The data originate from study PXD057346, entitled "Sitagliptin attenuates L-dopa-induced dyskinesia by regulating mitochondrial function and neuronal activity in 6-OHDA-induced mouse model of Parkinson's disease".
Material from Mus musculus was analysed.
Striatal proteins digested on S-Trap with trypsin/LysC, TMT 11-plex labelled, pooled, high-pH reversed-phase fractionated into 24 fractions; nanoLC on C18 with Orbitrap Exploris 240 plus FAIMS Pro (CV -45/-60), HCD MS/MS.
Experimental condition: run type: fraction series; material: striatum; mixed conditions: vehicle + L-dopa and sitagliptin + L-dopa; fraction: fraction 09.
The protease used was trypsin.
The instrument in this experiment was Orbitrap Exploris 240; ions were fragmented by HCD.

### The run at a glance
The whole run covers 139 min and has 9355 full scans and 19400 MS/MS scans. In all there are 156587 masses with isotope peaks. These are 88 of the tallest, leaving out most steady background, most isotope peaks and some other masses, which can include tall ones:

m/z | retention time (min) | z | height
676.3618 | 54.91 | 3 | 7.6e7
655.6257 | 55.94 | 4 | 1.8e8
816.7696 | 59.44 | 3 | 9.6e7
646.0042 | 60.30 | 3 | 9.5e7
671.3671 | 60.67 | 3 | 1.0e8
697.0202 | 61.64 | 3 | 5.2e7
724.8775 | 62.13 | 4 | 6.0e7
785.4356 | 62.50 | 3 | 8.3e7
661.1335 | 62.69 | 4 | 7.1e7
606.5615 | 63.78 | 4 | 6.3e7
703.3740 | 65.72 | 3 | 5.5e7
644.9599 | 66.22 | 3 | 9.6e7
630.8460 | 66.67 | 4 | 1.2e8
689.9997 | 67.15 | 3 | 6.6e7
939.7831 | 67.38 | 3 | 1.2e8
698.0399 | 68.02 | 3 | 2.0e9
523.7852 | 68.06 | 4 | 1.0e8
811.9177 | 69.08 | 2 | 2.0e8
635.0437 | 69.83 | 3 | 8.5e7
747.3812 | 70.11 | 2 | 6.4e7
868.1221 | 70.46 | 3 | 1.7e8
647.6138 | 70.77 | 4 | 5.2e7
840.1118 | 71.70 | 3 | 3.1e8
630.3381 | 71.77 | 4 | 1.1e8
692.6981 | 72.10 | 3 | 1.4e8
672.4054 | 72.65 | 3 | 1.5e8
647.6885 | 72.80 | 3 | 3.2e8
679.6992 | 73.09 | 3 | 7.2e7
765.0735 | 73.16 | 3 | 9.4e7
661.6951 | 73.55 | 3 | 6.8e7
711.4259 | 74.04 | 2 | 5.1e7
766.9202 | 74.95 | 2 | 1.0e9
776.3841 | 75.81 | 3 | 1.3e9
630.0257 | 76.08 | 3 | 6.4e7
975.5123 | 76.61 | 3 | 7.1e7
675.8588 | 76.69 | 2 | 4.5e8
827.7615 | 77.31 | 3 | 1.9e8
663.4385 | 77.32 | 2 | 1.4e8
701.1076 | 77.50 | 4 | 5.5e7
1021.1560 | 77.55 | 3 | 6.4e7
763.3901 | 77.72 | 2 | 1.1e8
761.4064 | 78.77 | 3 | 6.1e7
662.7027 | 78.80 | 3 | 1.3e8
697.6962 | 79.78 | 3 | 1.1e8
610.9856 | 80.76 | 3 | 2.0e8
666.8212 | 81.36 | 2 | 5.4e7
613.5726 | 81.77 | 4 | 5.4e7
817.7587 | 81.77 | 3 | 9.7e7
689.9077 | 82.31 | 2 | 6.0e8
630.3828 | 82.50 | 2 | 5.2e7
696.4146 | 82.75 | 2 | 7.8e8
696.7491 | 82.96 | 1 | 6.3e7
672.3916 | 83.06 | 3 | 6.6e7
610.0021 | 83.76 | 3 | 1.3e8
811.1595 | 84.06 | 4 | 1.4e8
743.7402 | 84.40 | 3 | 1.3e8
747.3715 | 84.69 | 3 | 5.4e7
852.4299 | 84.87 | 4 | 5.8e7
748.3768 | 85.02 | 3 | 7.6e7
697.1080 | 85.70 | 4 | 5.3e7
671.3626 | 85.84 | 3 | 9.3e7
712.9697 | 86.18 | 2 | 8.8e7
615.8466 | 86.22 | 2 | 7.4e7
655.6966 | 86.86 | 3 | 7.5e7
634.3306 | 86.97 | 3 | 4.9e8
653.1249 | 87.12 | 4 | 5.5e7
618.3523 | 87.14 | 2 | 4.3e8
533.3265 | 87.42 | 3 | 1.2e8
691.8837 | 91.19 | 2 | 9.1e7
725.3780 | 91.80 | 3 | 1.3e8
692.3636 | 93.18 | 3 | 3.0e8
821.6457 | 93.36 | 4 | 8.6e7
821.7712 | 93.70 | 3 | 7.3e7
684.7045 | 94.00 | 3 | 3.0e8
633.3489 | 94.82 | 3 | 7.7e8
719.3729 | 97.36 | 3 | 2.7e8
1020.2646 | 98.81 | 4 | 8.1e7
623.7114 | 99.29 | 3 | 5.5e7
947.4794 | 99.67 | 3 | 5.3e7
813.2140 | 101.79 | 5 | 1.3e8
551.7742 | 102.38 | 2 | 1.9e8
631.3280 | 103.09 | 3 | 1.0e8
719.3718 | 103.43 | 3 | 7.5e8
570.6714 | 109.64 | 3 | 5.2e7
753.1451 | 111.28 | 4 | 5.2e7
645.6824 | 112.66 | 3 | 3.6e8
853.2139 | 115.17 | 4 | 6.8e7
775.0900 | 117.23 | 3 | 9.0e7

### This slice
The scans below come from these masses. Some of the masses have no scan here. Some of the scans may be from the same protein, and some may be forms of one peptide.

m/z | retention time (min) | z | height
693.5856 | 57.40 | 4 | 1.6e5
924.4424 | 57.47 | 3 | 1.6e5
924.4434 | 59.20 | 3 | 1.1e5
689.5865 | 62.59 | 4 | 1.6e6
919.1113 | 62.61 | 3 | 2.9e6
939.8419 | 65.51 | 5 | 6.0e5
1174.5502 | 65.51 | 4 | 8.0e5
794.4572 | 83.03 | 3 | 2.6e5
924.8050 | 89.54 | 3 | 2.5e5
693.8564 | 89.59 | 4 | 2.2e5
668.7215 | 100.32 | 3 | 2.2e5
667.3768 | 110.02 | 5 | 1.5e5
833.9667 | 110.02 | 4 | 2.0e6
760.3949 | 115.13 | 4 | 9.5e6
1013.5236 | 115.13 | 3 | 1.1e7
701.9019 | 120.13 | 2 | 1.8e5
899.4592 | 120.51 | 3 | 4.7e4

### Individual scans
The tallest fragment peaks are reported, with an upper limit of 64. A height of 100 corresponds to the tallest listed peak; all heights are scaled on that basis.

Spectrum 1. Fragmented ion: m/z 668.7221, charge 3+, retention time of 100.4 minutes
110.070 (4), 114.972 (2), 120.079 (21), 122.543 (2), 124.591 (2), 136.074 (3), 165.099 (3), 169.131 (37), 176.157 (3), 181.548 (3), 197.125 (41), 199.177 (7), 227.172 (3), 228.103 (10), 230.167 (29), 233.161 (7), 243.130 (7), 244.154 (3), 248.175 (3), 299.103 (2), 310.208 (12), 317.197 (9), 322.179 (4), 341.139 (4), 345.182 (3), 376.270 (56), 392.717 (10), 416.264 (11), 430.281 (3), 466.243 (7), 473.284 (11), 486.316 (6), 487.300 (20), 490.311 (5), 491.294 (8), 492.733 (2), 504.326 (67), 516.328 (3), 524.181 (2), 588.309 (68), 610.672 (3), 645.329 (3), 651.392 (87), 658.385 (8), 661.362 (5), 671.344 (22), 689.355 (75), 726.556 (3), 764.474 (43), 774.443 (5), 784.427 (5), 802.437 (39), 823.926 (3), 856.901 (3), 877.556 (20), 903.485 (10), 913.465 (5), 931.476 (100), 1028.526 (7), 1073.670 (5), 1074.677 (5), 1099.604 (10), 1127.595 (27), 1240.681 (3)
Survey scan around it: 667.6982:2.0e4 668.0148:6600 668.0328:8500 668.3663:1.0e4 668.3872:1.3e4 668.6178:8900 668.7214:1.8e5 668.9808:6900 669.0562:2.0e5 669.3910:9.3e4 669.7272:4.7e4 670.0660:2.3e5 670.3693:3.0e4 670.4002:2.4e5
Explained peaks:
  376.27 y1 +K[TMT6plex]
  504.33 y2 +Q
  651.39 y3 +F
  764.47 y4 +L
  877.56 y5 +I
  1073.67 y7 +PV
  317.20 b1 +[TMT6plex]-S
  416.26 b2 +V
  473.28 b3 +G
  588.31 b4 +N[Deamidated]
  689.36 b5 +T
  802.44 b6 +I
  931.48 b7 +E
  1028.53 b8 +P
  1127.60 b9 +V
  1240.68 b10 +I
  486.32 y2-H2O
  487.30 y2-NH3
  244.15 y2-NH3²⁺
  671.34 b5-H2O
  784.43 b6-H2O
  913.47 b7-H2O
  661.36 a5
  774.44 a6
  903.49 a7
  1099.60 a9
  169.13 internal PV-CO
  197.13 internal PV
  199.18 internal IL-CO
  227.17 internal IL
  243.13 internal IE
  310.21 internal PVI
  120.08 immonium F
  230.17 tag ion
  1074.68 y7 13C
Peptide call: [TMT6plex]-SVGN[Deamidated]TIEPVILFQK[TMT6plex]
Match probability: 0.99
Source protein: Microtubule-associated protein 1B (Map1b, P14873)

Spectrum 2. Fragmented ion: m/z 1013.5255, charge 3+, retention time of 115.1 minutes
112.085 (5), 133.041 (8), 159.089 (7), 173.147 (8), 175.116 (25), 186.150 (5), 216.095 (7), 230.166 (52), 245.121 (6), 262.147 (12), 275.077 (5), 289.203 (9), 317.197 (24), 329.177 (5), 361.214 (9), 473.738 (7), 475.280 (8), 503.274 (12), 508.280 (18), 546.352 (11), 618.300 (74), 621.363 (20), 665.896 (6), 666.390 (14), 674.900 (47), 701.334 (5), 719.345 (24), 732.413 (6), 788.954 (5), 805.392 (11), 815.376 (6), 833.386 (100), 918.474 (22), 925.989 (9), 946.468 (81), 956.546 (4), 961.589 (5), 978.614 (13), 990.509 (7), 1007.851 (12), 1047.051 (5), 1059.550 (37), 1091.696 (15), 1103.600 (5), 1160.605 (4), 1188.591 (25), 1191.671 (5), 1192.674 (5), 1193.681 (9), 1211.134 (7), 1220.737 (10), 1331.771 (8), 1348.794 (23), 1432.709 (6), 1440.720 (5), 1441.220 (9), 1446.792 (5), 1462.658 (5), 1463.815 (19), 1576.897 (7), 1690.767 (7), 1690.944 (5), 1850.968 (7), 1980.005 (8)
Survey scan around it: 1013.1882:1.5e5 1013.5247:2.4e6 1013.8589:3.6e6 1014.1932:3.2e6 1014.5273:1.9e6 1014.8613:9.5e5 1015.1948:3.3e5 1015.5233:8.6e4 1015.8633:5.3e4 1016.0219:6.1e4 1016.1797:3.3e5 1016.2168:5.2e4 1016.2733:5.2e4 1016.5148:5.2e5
Explained peaks:
  175.12 y1 +R
  262.15 y2 +S
  361.21 y3 +V
  508.28 y4 +F
  621.36 y5 +L
  978.61 y6 +K[TMT6plex]
  1091.70 y7 +L
  546.35 y7²⁺
  1220.74 y8 +E
  1348.79 y9 +Q
  674.90 y9²⁺
  1463.82 y10 +D
  732.41 y10²⁺
  1576.90 y11 +L
  788.95 y11²⁺
  1690.94 y12 +N
  1850.97 y13 +C[Carbamidomethyl]
  925.99 y13²⁺
  1980.01 y14 +E
  990.51 y14²⁺
  1047.05 y15²⁺ +I
  1103.60 y16²⁺ +L
  1160.61 y17²⁺ +N
  1211.13 y18²⁺ +T
  317.20 b1 +[TMT6plex]-S
  503.27 b2 +W
  618.30 b3 +D
  719.35 b4 +T
  833.39 b5 +N
  946.47 b6 +L
  1059.55 b7 +I
  1188.59 b8 +E
  1462.66 b10 +C[Carbamidomethyl]N
  1690.77 b12 +LD
  245.12 y2-NH3
  961.59 y6-NH3
  1331.77 y9-NH3
  665.90 y9-H2O²⁺
  666.39 y9-NH3²⁺
  1446.79 y10-NH3
  701.33 b4-H2O
  815.38 b5-H2O
  289.20 a1
  475.28 a2
  805.39 a5
  918.47 a6
  1007.85 p-NH3³⁺
  216.10 internal TN
  275.08 internal C[Carbamidomethyl]N
  329.18 internal TNL
  112.09 immonium R-NH3
  133.04 immonium C(cam)
  159.09 immonium W
  230.17 tag ion
Peptide call: [TMT6plex]-SWDTNLIEC[Carbamidomethyl]NLDQELK[TMT6plex]LFVSR
Match probability: 0.99
Source protein: Microtubule-associated protein 1B (Map1b, P14873)

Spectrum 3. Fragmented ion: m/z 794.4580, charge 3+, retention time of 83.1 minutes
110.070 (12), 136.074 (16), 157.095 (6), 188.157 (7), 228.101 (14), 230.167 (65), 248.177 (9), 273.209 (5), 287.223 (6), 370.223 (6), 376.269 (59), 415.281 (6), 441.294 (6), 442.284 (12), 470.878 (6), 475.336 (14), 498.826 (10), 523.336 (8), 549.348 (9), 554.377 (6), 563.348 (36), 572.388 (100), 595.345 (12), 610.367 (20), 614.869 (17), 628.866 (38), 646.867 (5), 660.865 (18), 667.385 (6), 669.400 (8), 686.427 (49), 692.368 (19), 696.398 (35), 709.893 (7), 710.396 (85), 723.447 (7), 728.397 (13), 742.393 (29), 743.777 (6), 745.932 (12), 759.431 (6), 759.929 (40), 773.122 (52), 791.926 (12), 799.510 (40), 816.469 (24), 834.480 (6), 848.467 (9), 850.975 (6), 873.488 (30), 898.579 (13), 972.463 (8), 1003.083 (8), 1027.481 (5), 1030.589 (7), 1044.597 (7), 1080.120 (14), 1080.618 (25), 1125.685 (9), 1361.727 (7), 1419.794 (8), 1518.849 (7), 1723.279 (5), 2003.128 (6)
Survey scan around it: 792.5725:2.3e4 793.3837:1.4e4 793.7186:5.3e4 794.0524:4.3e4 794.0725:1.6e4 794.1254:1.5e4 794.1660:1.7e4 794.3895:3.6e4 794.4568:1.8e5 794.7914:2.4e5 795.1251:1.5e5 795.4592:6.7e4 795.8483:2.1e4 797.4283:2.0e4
Explained peaks:
  376.27 y1 +K[TMT6plex]
  475.34 y2 +V
  572.39 y3 +P
  686.43 y4 +N
  799.51 y5 +L
  898.58 y6 +V
  1003.08 y14²⁺
  595.35 b7²⁺
  660.87 b8²⁺ +M
  742.39 b9²⁺ +Y
  791.93 b10²⁺ +V
  848.47 b11²⁺ +L
  554.38 y3-H2O
  669.40 y4-NH3
  370.22 b2-CH4SO
  1125.69 b7-CH4SO
  1518.85 b10-CH4SO
  773.12 p-CH4SO³⁺
  136.07 immonium Y
  230.17 tag ion
Peptide call: [TMT6plex]-M[Oxidation]GVGK[TMT6plex]LEMYVLNPVK[TMT6plex]
Match probability: 0.98
Source protein: Microtubule-associated protein 1B (Map1b, P14873)

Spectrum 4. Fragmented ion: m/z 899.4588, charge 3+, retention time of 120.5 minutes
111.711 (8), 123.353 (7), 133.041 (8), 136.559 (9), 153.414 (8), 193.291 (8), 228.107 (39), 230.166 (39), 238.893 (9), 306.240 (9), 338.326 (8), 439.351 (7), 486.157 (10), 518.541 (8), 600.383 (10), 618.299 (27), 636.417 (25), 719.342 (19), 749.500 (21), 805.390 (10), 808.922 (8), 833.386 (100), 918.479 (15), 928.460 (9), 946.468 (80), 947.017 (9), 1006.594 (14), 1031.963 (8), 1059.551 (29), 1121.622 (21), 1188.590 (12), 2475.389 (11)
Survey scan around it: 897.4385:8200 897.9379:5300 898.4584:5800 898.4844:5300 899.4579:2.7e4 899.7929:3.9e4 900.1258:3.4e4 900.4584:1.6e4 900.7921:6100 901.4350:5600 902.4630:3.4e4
Relative to scan 2, this peptide measures about 342.20 Da lighter. Recurring here: that scan's b3, b4, b5, b6, b7 and b8. Shifted by that mass: scan 2's y6 to 636.42 (y3 here), y7 to 749.50 (y4 here), y9 to 1006.59 (y6 here), y10 to 1121.62 (y7 here).
Explained peaks:
  636.42 y3 +K[TMT6plex]LF
  749.50 y4 +L
  1006.59 y6 +QE
  1121.62 y7 +D
  618.30 b3 +[TMT6plex]-SWD
  719.34 b4 +T
  833.39 b5 +N
  946.47 b6 +L
  1059.55 b7 +I
  1188.59 b8 +E
  928.46 b6-H2O
  805.39 a5
  918.48 a6
  600.38 internal ELK[TMT6plex]
  133.04 immonium C(cam)
  230.17 tag ion
Peptide call: [TMT6plex]-SWDTNLIEC[Carbamidomethyl]NLDQELK[TMT6plex]LF
Match probability: 0.99
Source protein: Microtubule-associated protein 1B (Map1b, P14873)

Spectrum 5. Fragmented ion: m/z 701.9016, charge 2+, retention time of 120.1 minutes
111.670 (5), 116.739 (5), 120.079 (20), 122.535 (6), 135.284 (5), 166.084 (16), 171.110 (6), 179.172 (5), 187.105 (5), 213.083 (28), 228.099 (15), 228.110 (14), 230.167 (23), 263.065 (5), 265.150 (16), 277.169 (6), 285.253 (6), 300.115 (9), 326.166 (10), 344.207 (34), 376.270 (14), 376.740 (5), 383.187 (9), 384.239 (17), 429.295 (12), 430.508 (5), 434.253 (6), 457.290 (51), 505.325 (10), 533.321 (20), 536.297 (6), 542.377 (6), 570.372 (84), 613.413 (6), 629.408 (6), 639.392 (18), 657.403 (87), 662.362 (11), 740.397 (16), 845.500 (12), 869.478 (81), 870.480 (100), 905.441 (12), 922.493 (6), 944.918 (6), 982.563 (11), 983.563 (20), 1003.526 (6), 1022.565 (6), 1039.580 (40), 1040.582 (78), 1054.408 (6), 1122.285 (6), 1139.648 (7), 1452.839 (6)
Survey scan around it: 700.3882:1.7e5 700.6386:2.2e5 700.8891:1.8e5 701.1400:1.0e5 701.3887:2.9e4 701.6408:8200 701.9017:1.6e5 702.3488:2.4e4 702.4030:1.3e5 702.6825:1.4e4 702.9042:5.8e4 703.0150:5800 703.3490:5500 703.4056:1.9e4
Explained peaks:
  166.08 y1 +F
  265.15 y2 +V
  344.21 b1 +[TMT6plex]-N
  457.29 b2 +L
  570.37 b3 +I
  657.40 b4 +S
  869.48 b6 +PD
  982.56 b7 +L
  1039.58 b8 +G
  639.39 b4-H2O
  429.30 a2
  542.38 a3
  629.41 a4
  171.11 internal LG
  213.08 internal PD
  300.12 internal SPD
  326.17 internal PDL
  383.19 internal PDLG
  120.08 immonium F
  230.17 tag ion
Peptide call: [TMT6plex]-NLISPDLGVVF
Match probability: 0.99
Source protein: Microtubule-associated protein 1B (Map1b, P14873)

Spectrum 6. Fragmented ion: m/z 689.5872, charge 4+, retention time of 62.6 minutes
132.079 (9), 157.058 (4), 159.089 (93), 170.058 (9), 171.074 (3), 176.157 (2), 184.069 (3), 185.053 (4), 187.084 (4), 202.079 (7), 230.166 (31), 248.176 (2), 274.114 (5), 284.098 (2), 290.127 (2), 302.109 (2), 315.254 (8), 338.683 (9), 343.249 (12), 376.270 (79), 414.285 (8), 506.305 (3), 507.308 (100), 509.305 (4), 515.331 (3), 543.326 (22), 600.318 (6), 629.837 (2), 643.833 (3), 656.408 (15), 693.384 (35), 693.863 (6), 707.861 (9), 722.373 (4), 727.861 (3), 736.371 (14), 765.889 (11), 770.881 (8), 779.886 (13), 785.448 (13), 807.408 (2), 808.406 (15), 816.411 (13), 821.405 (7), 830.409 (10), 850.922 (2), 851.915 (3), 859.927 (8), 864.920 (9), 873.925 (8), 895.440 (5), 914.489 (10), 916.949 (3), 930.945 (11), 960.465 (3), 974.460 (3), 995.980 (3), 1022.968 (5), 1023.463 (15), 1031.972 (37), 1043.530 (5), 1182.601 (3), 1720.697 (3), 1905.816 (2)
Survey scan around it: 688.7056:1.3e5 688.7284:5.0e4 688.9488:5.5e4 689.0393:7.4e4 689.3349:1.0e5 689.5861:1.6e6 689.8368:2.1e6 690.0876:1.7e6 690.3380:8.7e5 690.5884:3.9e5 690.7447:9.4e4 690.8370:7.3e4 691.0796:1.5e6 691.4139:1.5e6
Explained peaks:
  376.27 y1 +K[TMT6plex]
  507.31 y2 +M
  693.38 y3 +W
  808.41 y4 +D
  895.44 y5 +S
  343.25 b1 +[TMT6plex]-I
  414.29 b2 +A
  543.33 b3 +E
  656.41 b4 +L
  785.45 b5 +E
  914.49 b6 +E
  1043.53 b7 +E
  600.32 b8²⁺ +R
  643.83 b9²⁺ +S
  707.86 b10²⁺ +Q
  736.37 b11²⁺ +G
  779.89 b12²⁺ +S
  830.41 b13²⁺ +T
  873.93 b14²⁺ +S
  930.95 b15²⁺ +N
  974.46 b16²⁺ +S
  1031.97 b17²⁺ +D
  338.68 y3-NH3²⁺
  1182.60 b8-NH3
  727.86 b11-NH3²⁺
  770.88 b12-H2O²⁺
  821.41 b13-H2O²⁺
  864.92 b14-H2O²⁺
  1022.97 b17-H2O²⁺
  1023.46 b17-NH3²⁺
  315.25 a1
  515.33 a3
  184.07 internal SN-H2O
  202.08 internal SN
  274.11 internal DW-CO
  302.11 internal DW
  159.09 immonium W
  230.17 tag ion
Peptide call: [TMT6plex]-IAELEEERSQGSTSNSDWMK[TMT6plex]
Match probability: 0.99
Source protein: Microtubule-associated protein 1B (Map1b, P14873)

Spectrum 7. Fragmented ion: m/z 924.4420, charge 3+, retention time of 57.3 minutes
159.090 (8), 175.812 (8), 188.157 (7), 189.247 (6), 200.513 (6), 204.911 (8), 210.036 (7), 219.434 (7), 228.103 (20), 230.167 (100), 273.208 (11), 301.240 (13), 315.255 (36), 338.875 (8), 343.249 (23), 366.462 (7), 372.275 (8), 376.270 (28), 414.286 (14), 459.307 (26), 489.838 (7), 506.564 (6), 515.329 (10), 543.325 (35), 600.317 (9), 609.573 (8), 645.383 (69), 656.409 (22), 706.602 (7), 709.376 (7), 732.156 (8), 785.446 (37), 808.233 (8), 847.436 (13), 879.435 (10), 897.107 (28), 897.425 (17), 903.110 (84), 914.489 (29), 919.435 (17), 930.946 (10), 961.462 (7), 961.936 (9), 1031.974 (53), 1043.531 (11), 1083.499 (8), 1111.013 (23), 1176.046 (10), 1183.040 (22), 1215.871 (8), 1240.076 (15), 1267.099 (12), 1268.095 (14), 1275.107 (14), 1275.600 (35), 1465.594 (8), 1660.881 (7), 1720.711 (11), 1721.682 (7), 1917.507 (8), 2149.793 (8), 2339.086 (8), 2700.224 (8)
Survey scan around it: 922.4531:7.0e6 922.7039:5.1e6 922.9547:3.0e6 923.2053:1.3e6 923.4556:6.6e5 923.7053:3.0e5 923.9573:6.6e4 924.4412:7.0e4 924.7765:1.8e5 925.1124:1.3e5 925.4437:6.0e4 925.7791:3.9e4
Compared with scan 6, the neutral mass is about 15.98 Da heavier. Shared peaks include that scan's b4, b5, b6, b7, b8²⁺, b15²⁺, b17²⁺ and y1. Moved by the same mass: scan 6's y3 to 709.38.
Explained peaks:
  376.27 y1 +K[TMT6plex]
  709.38 y3 +WM[Oxidation]
  343.25 b1 +[TMT6plex]-I
  414.29 b2 +A
  543.33 b3 +E
  656.41 b4 +L
  785.45 b5 +E
  914.49 b6 +E
  1043.53 b7 +E
  600.32 b8²⁺ +R
  930.95 b15²⁺
  1031.97 b17²⁺ +SD
  459.31 y2-CH4SO
  645.38 y3-CH4SO
  847.44 y5-CH4SO
  315.26 a1
  515.33 a3
  903.11 p-CH4SO³⁺
  159.09 immonium W
  230.17 tag ion
Peptide call: [TMT6plex]-IAELEEERSQGSTSNSDWM[Oxidation]K[TMT6plex]
Match probability: 0.99
Source protein: Microtubule-associated protein 1B (Map1b, P14873)

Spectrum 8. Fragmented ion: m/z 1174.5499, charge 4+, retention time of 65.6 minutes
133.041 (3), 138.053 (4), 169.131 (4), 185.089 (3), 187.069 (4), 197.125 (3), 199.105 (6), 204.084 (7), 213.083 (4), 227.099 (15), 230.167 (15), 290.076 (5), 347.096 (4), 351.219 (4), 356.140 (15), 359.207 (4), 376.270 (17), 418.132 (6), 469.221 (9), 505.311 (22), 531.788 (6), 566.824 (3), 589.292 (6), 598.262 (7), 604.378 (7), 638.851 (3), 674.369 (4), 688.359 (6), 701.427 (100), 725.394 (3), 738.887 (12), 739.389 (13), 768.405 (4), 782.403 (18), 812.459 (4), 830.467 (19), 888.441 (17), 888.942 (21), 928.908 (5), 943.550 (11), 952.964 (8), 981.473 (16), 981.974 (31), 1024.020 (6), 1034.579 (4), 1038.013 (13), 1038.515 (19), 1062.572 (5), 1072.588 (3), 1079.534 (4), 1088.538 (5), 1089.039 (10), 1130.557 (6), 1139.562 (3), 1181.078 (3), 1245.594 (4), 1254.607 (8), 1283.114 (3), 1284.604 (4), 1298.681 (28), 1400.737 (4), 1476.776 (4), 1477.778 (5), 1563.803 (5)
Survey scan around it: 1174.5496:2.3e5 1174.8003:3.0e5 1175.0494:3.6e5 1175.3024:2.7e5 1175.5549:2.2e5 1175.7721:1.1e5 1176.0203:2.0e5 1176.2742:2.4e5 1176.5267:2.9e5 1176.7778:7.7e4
Explained peaks:
  376.27 y1 +K[TMT6plex]
  505.31 y2 +E
  604.38 y3 +V
  701.43 y4 +P
  351.22 y4²⁺
  830.47 y5 +E
  943.55 y6 +L
  1072.59 y7 +E
  1298.68 y9 +PE
  359.21 b1 +[TMT6plex]-E
  589.29 b3 +TE
  688.36 b4 +V
  566.82 b6²⁺ +SK[TMT6plex]
  638.85 b8²⁺ +GS
  674.37 b9²⁺ +A
  1476.78 b10 +E
  738.89 b10²⁺
  1563.80 b11 +S
  782.40 b11²⁺
  888.44 b13²⁺ +PD
  952.96 b14²⁺ +E
  981.47 b15²⁺ +G
  1038.01 b16²⁺ +I
  1088.54 b17²⁺ +T
  812.46 y5-H2O
  1079.53 b17-H2O²⁺
  1130.56 b18-NH3²⁺
  1181.08 b19-NH3²⁺
  1245.59 b20-NH3²⁺
  169.13 internal PV-CO
  185.09 internal SP
  187.07 internal EG
  197.13 internal PV
  199.11 internal TP
  213.08 internal PD
  227.10 internal PE
  290.08 internal EC[Carbamidomethyl]
  347.10 internal GEC[Carbamidomethyl]
  356.14 internal PEE
  418.13 internal C[Carbamidomethyl]EQ
  469.22 internal PEEL
  598.26 internal PEELE
  133.04 immonium C(cam)
  230.17 tag ion
  739.39 b10²⁺ 13C
  888.94 b13²⁺ 13C
  981.97 b15²⁺ 13C
  1038.52 b16²⁺ 13C
  1089.04 b17²⁺ 13C
  1477.78 b10 13C
Peptide call: [TMT6plex]-ETEVSK[TMT6plex]GSAESPDEGITTTEGEGEC[Carbamidomethyl]EQTPEELEPVEK[TMT6plex]
Match probability: 0.99
Source protein: Microtubule-associated protein 1B (Map1b, P14873)

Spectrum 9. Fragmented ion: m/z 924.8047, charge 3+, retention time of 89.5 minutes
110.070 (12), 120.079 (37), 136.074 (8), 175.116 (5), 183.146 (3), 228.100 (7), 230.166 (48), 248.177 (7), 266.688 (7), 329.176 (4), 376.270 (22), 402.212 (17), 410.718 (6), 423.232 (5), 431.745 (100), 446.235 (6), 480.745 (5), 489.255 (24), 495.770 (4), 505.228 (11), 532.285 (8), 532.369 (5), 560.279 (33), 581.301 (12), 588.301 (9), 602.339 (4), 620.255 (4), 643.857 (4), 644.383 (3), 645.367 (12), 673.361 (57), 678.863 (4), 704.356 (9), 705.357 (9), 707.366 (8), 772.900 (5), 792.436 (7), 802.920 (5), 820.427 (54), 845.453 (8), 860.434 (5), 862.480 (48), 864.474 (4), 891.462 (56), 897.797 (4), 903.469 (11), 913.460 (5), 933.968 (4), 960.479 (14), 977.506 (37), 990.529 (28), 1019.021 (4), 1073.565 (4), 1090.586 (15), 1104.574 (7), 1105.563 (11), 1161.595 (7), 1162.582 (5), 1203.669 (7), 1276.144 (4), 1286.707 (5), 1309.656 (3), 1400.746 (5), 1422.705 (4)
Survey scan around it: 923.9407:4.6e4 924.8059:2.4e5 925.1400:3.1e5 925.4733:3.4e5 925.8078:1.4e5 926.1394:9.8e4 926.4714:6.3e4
Explained peaks:
  376.27 y1 +K[TMT6plex]
  532.37 y2 +R
  266.69 y2²⁺
  862.48 y6
  431.75 y6²⁺
  977.51 y7 +N[Deamidated]
  489.26 y7²⁺
  1090.59 y8 +I
  1203.67 y9 +L
  602.34 y9²⁺
  402.21 b2 +[TMT6plex]-GD
  560.28 b4 +SA
  673.36 b5 +L
  820.43 b6 +F
  891.46 b7 +A
  990.53 b8 +V
  1104.57 b9 +N
  1161.60 b10 +G
  1422.71 b12 +FN
  644.38 y3-NH3
  845.45 y6-NH3
  423.23 y6-NH3²⁺
  960.48 y7-NH3
  480.75 y7-NH3²⁺
  1073.57 y8-NH3
  1286.71 y10-CH4SO
  1400.75 y11-CH4SO
  532.29 a4
  645.37 a5
  792.44 a6
  903.47 p-CH4SO³⁺
  120.08 immonium F
  230.17 tag ion
Peptide call: [TMT6plex]-GDSALFAVNGFNM[Oxidation]LIN[Deamidated]GGSERK[TMT6plex]
Match probability: 0.99
Source protein: Microtubule-associated protein 1B (Map1b, P14873)

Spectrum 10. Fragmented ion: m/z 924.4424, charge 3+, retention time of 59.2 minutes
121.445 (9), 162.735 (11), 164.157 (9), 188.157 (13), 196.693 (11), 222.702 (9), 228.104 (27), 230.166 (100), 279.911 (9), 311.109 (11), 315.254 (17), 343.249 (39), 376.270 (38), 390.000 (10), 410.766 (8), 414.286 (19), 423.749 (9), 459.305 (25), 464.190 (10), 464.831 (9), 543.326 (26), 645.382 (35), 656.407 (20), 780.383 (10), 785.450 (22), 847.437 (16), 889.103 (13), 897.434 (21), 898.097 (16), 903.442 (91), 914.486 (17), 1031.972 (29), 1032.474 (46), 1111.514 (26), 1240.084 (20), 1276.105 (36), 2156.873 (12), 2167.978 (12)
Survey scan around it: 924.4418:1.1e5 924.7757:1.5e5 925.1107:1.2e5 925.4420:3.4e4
The same precursor as scan 7, but 2 min later. The peaks in common include that scan's b1, b2, b3, b4, b5, b6, b17²⁺ and y1.
Explained peaks:
  376.27 y1 +K[TMT6plex]
  343.25 b1 +[TMT6plex]-I
  414.29 b2 +A
  543.33 b3 +E
  656.41 b4 +L
  785.45 b5 +E
  914.49 b6 +E
  1031.97 b17²⁺
  459.31 y2-CH4SO
  645.38 y3-CH4SO
  847.44 y5-CH4SO
  315.25 a1
  230.17 tag ion
  1032.47 b17²⁺ 13C
Peptide call: [TMT6plex]-IAELEEERSQGSTSNSDWM[Oxidation]K[TMT6plex]
Match probability: 0.90
Source protein: Microtubule-associated protein 1B (Map1b, P14873)

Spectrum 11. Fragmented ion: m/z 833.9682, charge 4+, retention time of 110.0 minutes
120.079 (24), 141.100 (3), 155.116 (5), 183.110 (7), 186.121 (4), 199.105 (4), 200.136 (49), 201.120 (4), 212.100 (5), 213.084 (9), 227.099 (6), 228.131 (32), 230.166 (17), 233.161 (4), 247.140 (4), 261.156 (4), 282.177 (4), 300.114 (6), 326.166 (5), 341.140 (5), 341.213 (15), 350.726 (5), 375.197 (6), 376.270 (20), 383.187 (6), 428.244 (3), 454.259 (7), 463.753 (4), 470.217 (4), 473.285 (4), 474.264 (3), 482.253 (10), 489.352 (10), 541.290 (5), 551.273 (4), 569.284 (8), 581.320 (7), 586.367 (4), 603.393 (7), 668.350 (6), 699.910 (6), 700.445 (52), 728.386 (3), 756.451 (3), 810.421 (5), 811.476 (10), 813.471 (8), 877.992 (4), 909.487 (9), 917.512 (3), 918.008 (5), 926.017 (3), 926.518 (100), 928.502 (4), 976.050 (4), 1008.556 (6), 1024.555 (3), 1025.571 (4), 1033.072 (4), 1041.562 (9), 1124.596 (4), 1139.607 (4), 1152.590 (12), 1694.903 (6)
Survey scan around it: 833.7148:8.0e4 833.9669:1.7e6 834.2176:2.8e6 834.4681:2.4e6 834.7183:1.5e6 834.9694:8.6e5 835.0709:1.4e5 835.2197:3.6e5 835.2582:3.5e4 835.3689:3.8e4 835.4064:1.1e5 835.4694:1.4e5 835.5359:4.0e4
Explained peaks:
  376.27 y1 +K[TMT6plex]
  489.35 y2 +I
  603.39 y3 +N
  700.45 y4 +P
  350.73 y4²⁺
  1041.56 y7 +DPE
  699.91 y8²⁺ +K[TMT6plex]
  756.45 y9²⁺ +L
  813.47 y10²⁺ +N
  877.99 y11²⁺ +E
  926.52 y12²⁺ +P
  976.05 y13²⁺ +V
  1033.07 y14²⁺ +N
  228.13 b2 +NL
  341.21 b3 +I
  428.24 b4 +S
  810.42 b8
  909.49 b9 +V
  1008.56 b10 +V
  586.37 y3-NH3
  811.48 y5-H2O
  917.51 y12-H2O²⁺
  918.01 y12-NH3²⁺
  200.14 a2
  183.11 internal IS-H2O
  199.11 internal PE-CO
  201.12 internal IS
  212.10 internal PN
  213.08 internal PD
  227.10 internal PE
  233.16 internal FL-CO
  247.14 internal VF
  261.16 internal FL
  300.11 internal SPD
  326.17 internal PDL
  341.14 internal PEN
  375.20 internal FLN
  383.19 internal PDLG
  473.29 internal K[TMT6plex]D
  474.26 internal VFLN
  482.25 internal PDLGV
  551.27 internal PEPNI
  581.32 internal PDLGVV
  120.08 immonium F
  230.17 tag ion
Peptide call: NLISPDLGVVFLNVPENLK[TMT6plex]DPEPNIK[TMT6plex]
Match probability: 0.99
Source protein: Microtubule-associated protein 1B (Map1b, P14873)

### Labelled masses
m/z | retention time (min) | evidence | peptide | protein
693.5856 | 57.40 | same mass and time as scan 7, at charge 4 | [TMT6plex]-IAELEEERSQGSTSNSDWM[Oxidation]K[TMT6plex] | Map1b
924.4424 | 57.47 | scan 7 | [TMT6plex]-IAELEEERSQGSTSNSDWM[Oxidation]K[TMT6plex] | Map1b
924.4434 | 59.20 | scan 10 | [TMT6plex]-IAELEEERSQGSTSNSDWM[Oxidation]K[TMT6plex] | Map1b
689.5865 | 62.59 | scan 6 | [TMT6plex]-IAELEEERSQGSTSNSDWMK[TMT6plex] | Map1b
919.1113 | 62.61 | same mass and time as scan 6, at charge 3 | [TMT6plex]-IAELEEERSQGSTSNSDWMK[TMT6plex] | Map1b
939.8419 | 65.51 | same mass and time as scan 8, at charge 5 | [TMT6plex]-ETEVSK[TMT6plex]GSAESPDEGITTTEGEGEC[Carbamidomethyl]EQTPEELEPVEK[TMT6plex] | Map1b
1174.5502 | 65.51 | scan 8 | [TMT6plex]-ETEVSK[TMT6plex]GSAESPDEGITTTEGEGEC[Carbamidomethyl]EQTPEELEPVEK[TMT6plex] | Map1b
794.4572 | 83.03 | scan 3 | [TMT6plex]-M[Oxidation]GVGK[TMT6plex]LEMYVLNPVK[TMT6plex] | Map1b
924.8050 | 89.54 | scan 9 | [TMT6plex]-GDSALFAVNGFNM[Oxidation]LIN[Deamidated]GGSERK[TMT6plex] | Map1b
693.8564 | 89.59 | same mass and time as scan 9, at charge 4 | [TMT6plex]-GDSALFAVNGFNM[Oxidation]LIN[Deamidated]GGSERK[TMT6plex] | Map1b
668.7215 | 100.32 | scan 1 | [TMT6plex]-SVGN[Deamidated]TIEPVILFQK[TMT6plex] | Map1b
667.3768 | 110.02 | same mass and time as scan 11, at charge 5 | NLISPDLGVVFLNVPENLK[TMT6plex]DPEPNIK[TMT6plex] | Map1b
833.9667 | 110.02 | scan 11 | NLISPDLGVVFLNVPENLK[TMT6plex]DPEPNIK[TMT6plex] | Map1b
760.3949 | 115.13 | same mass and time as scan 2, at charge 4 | [TMT6plex]-SWDTNLIEC[Carbamidomethyl]NLDQELK[TMT6plex]LFVSR | Map1b
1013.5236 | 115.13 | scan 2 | [TMT6plex]-SWDTNLIEC[Carbamidomethyl]NLDQELK[TMT6plex]LFVSR | Map1b
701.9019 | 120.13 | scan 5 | [TMT6plex]-NLISPDLGVVF | Map1b
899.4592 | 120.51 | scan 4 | [TMT6plex]-SWDTNLIEC[Carbamidomethyl]NLDQELK[TMT6plex]LF | Map1b

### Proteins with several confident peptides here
- Scans 1, 2, 3, 4, 5, 6, 7, 8, 9, 10 and 11: 9 peptides of Microtubule-associated protein 1B (Map1b, P14873). These scans cover residues 65-85, 270-291, 328-373, 401-429 and 878-914 of its 2464 residues.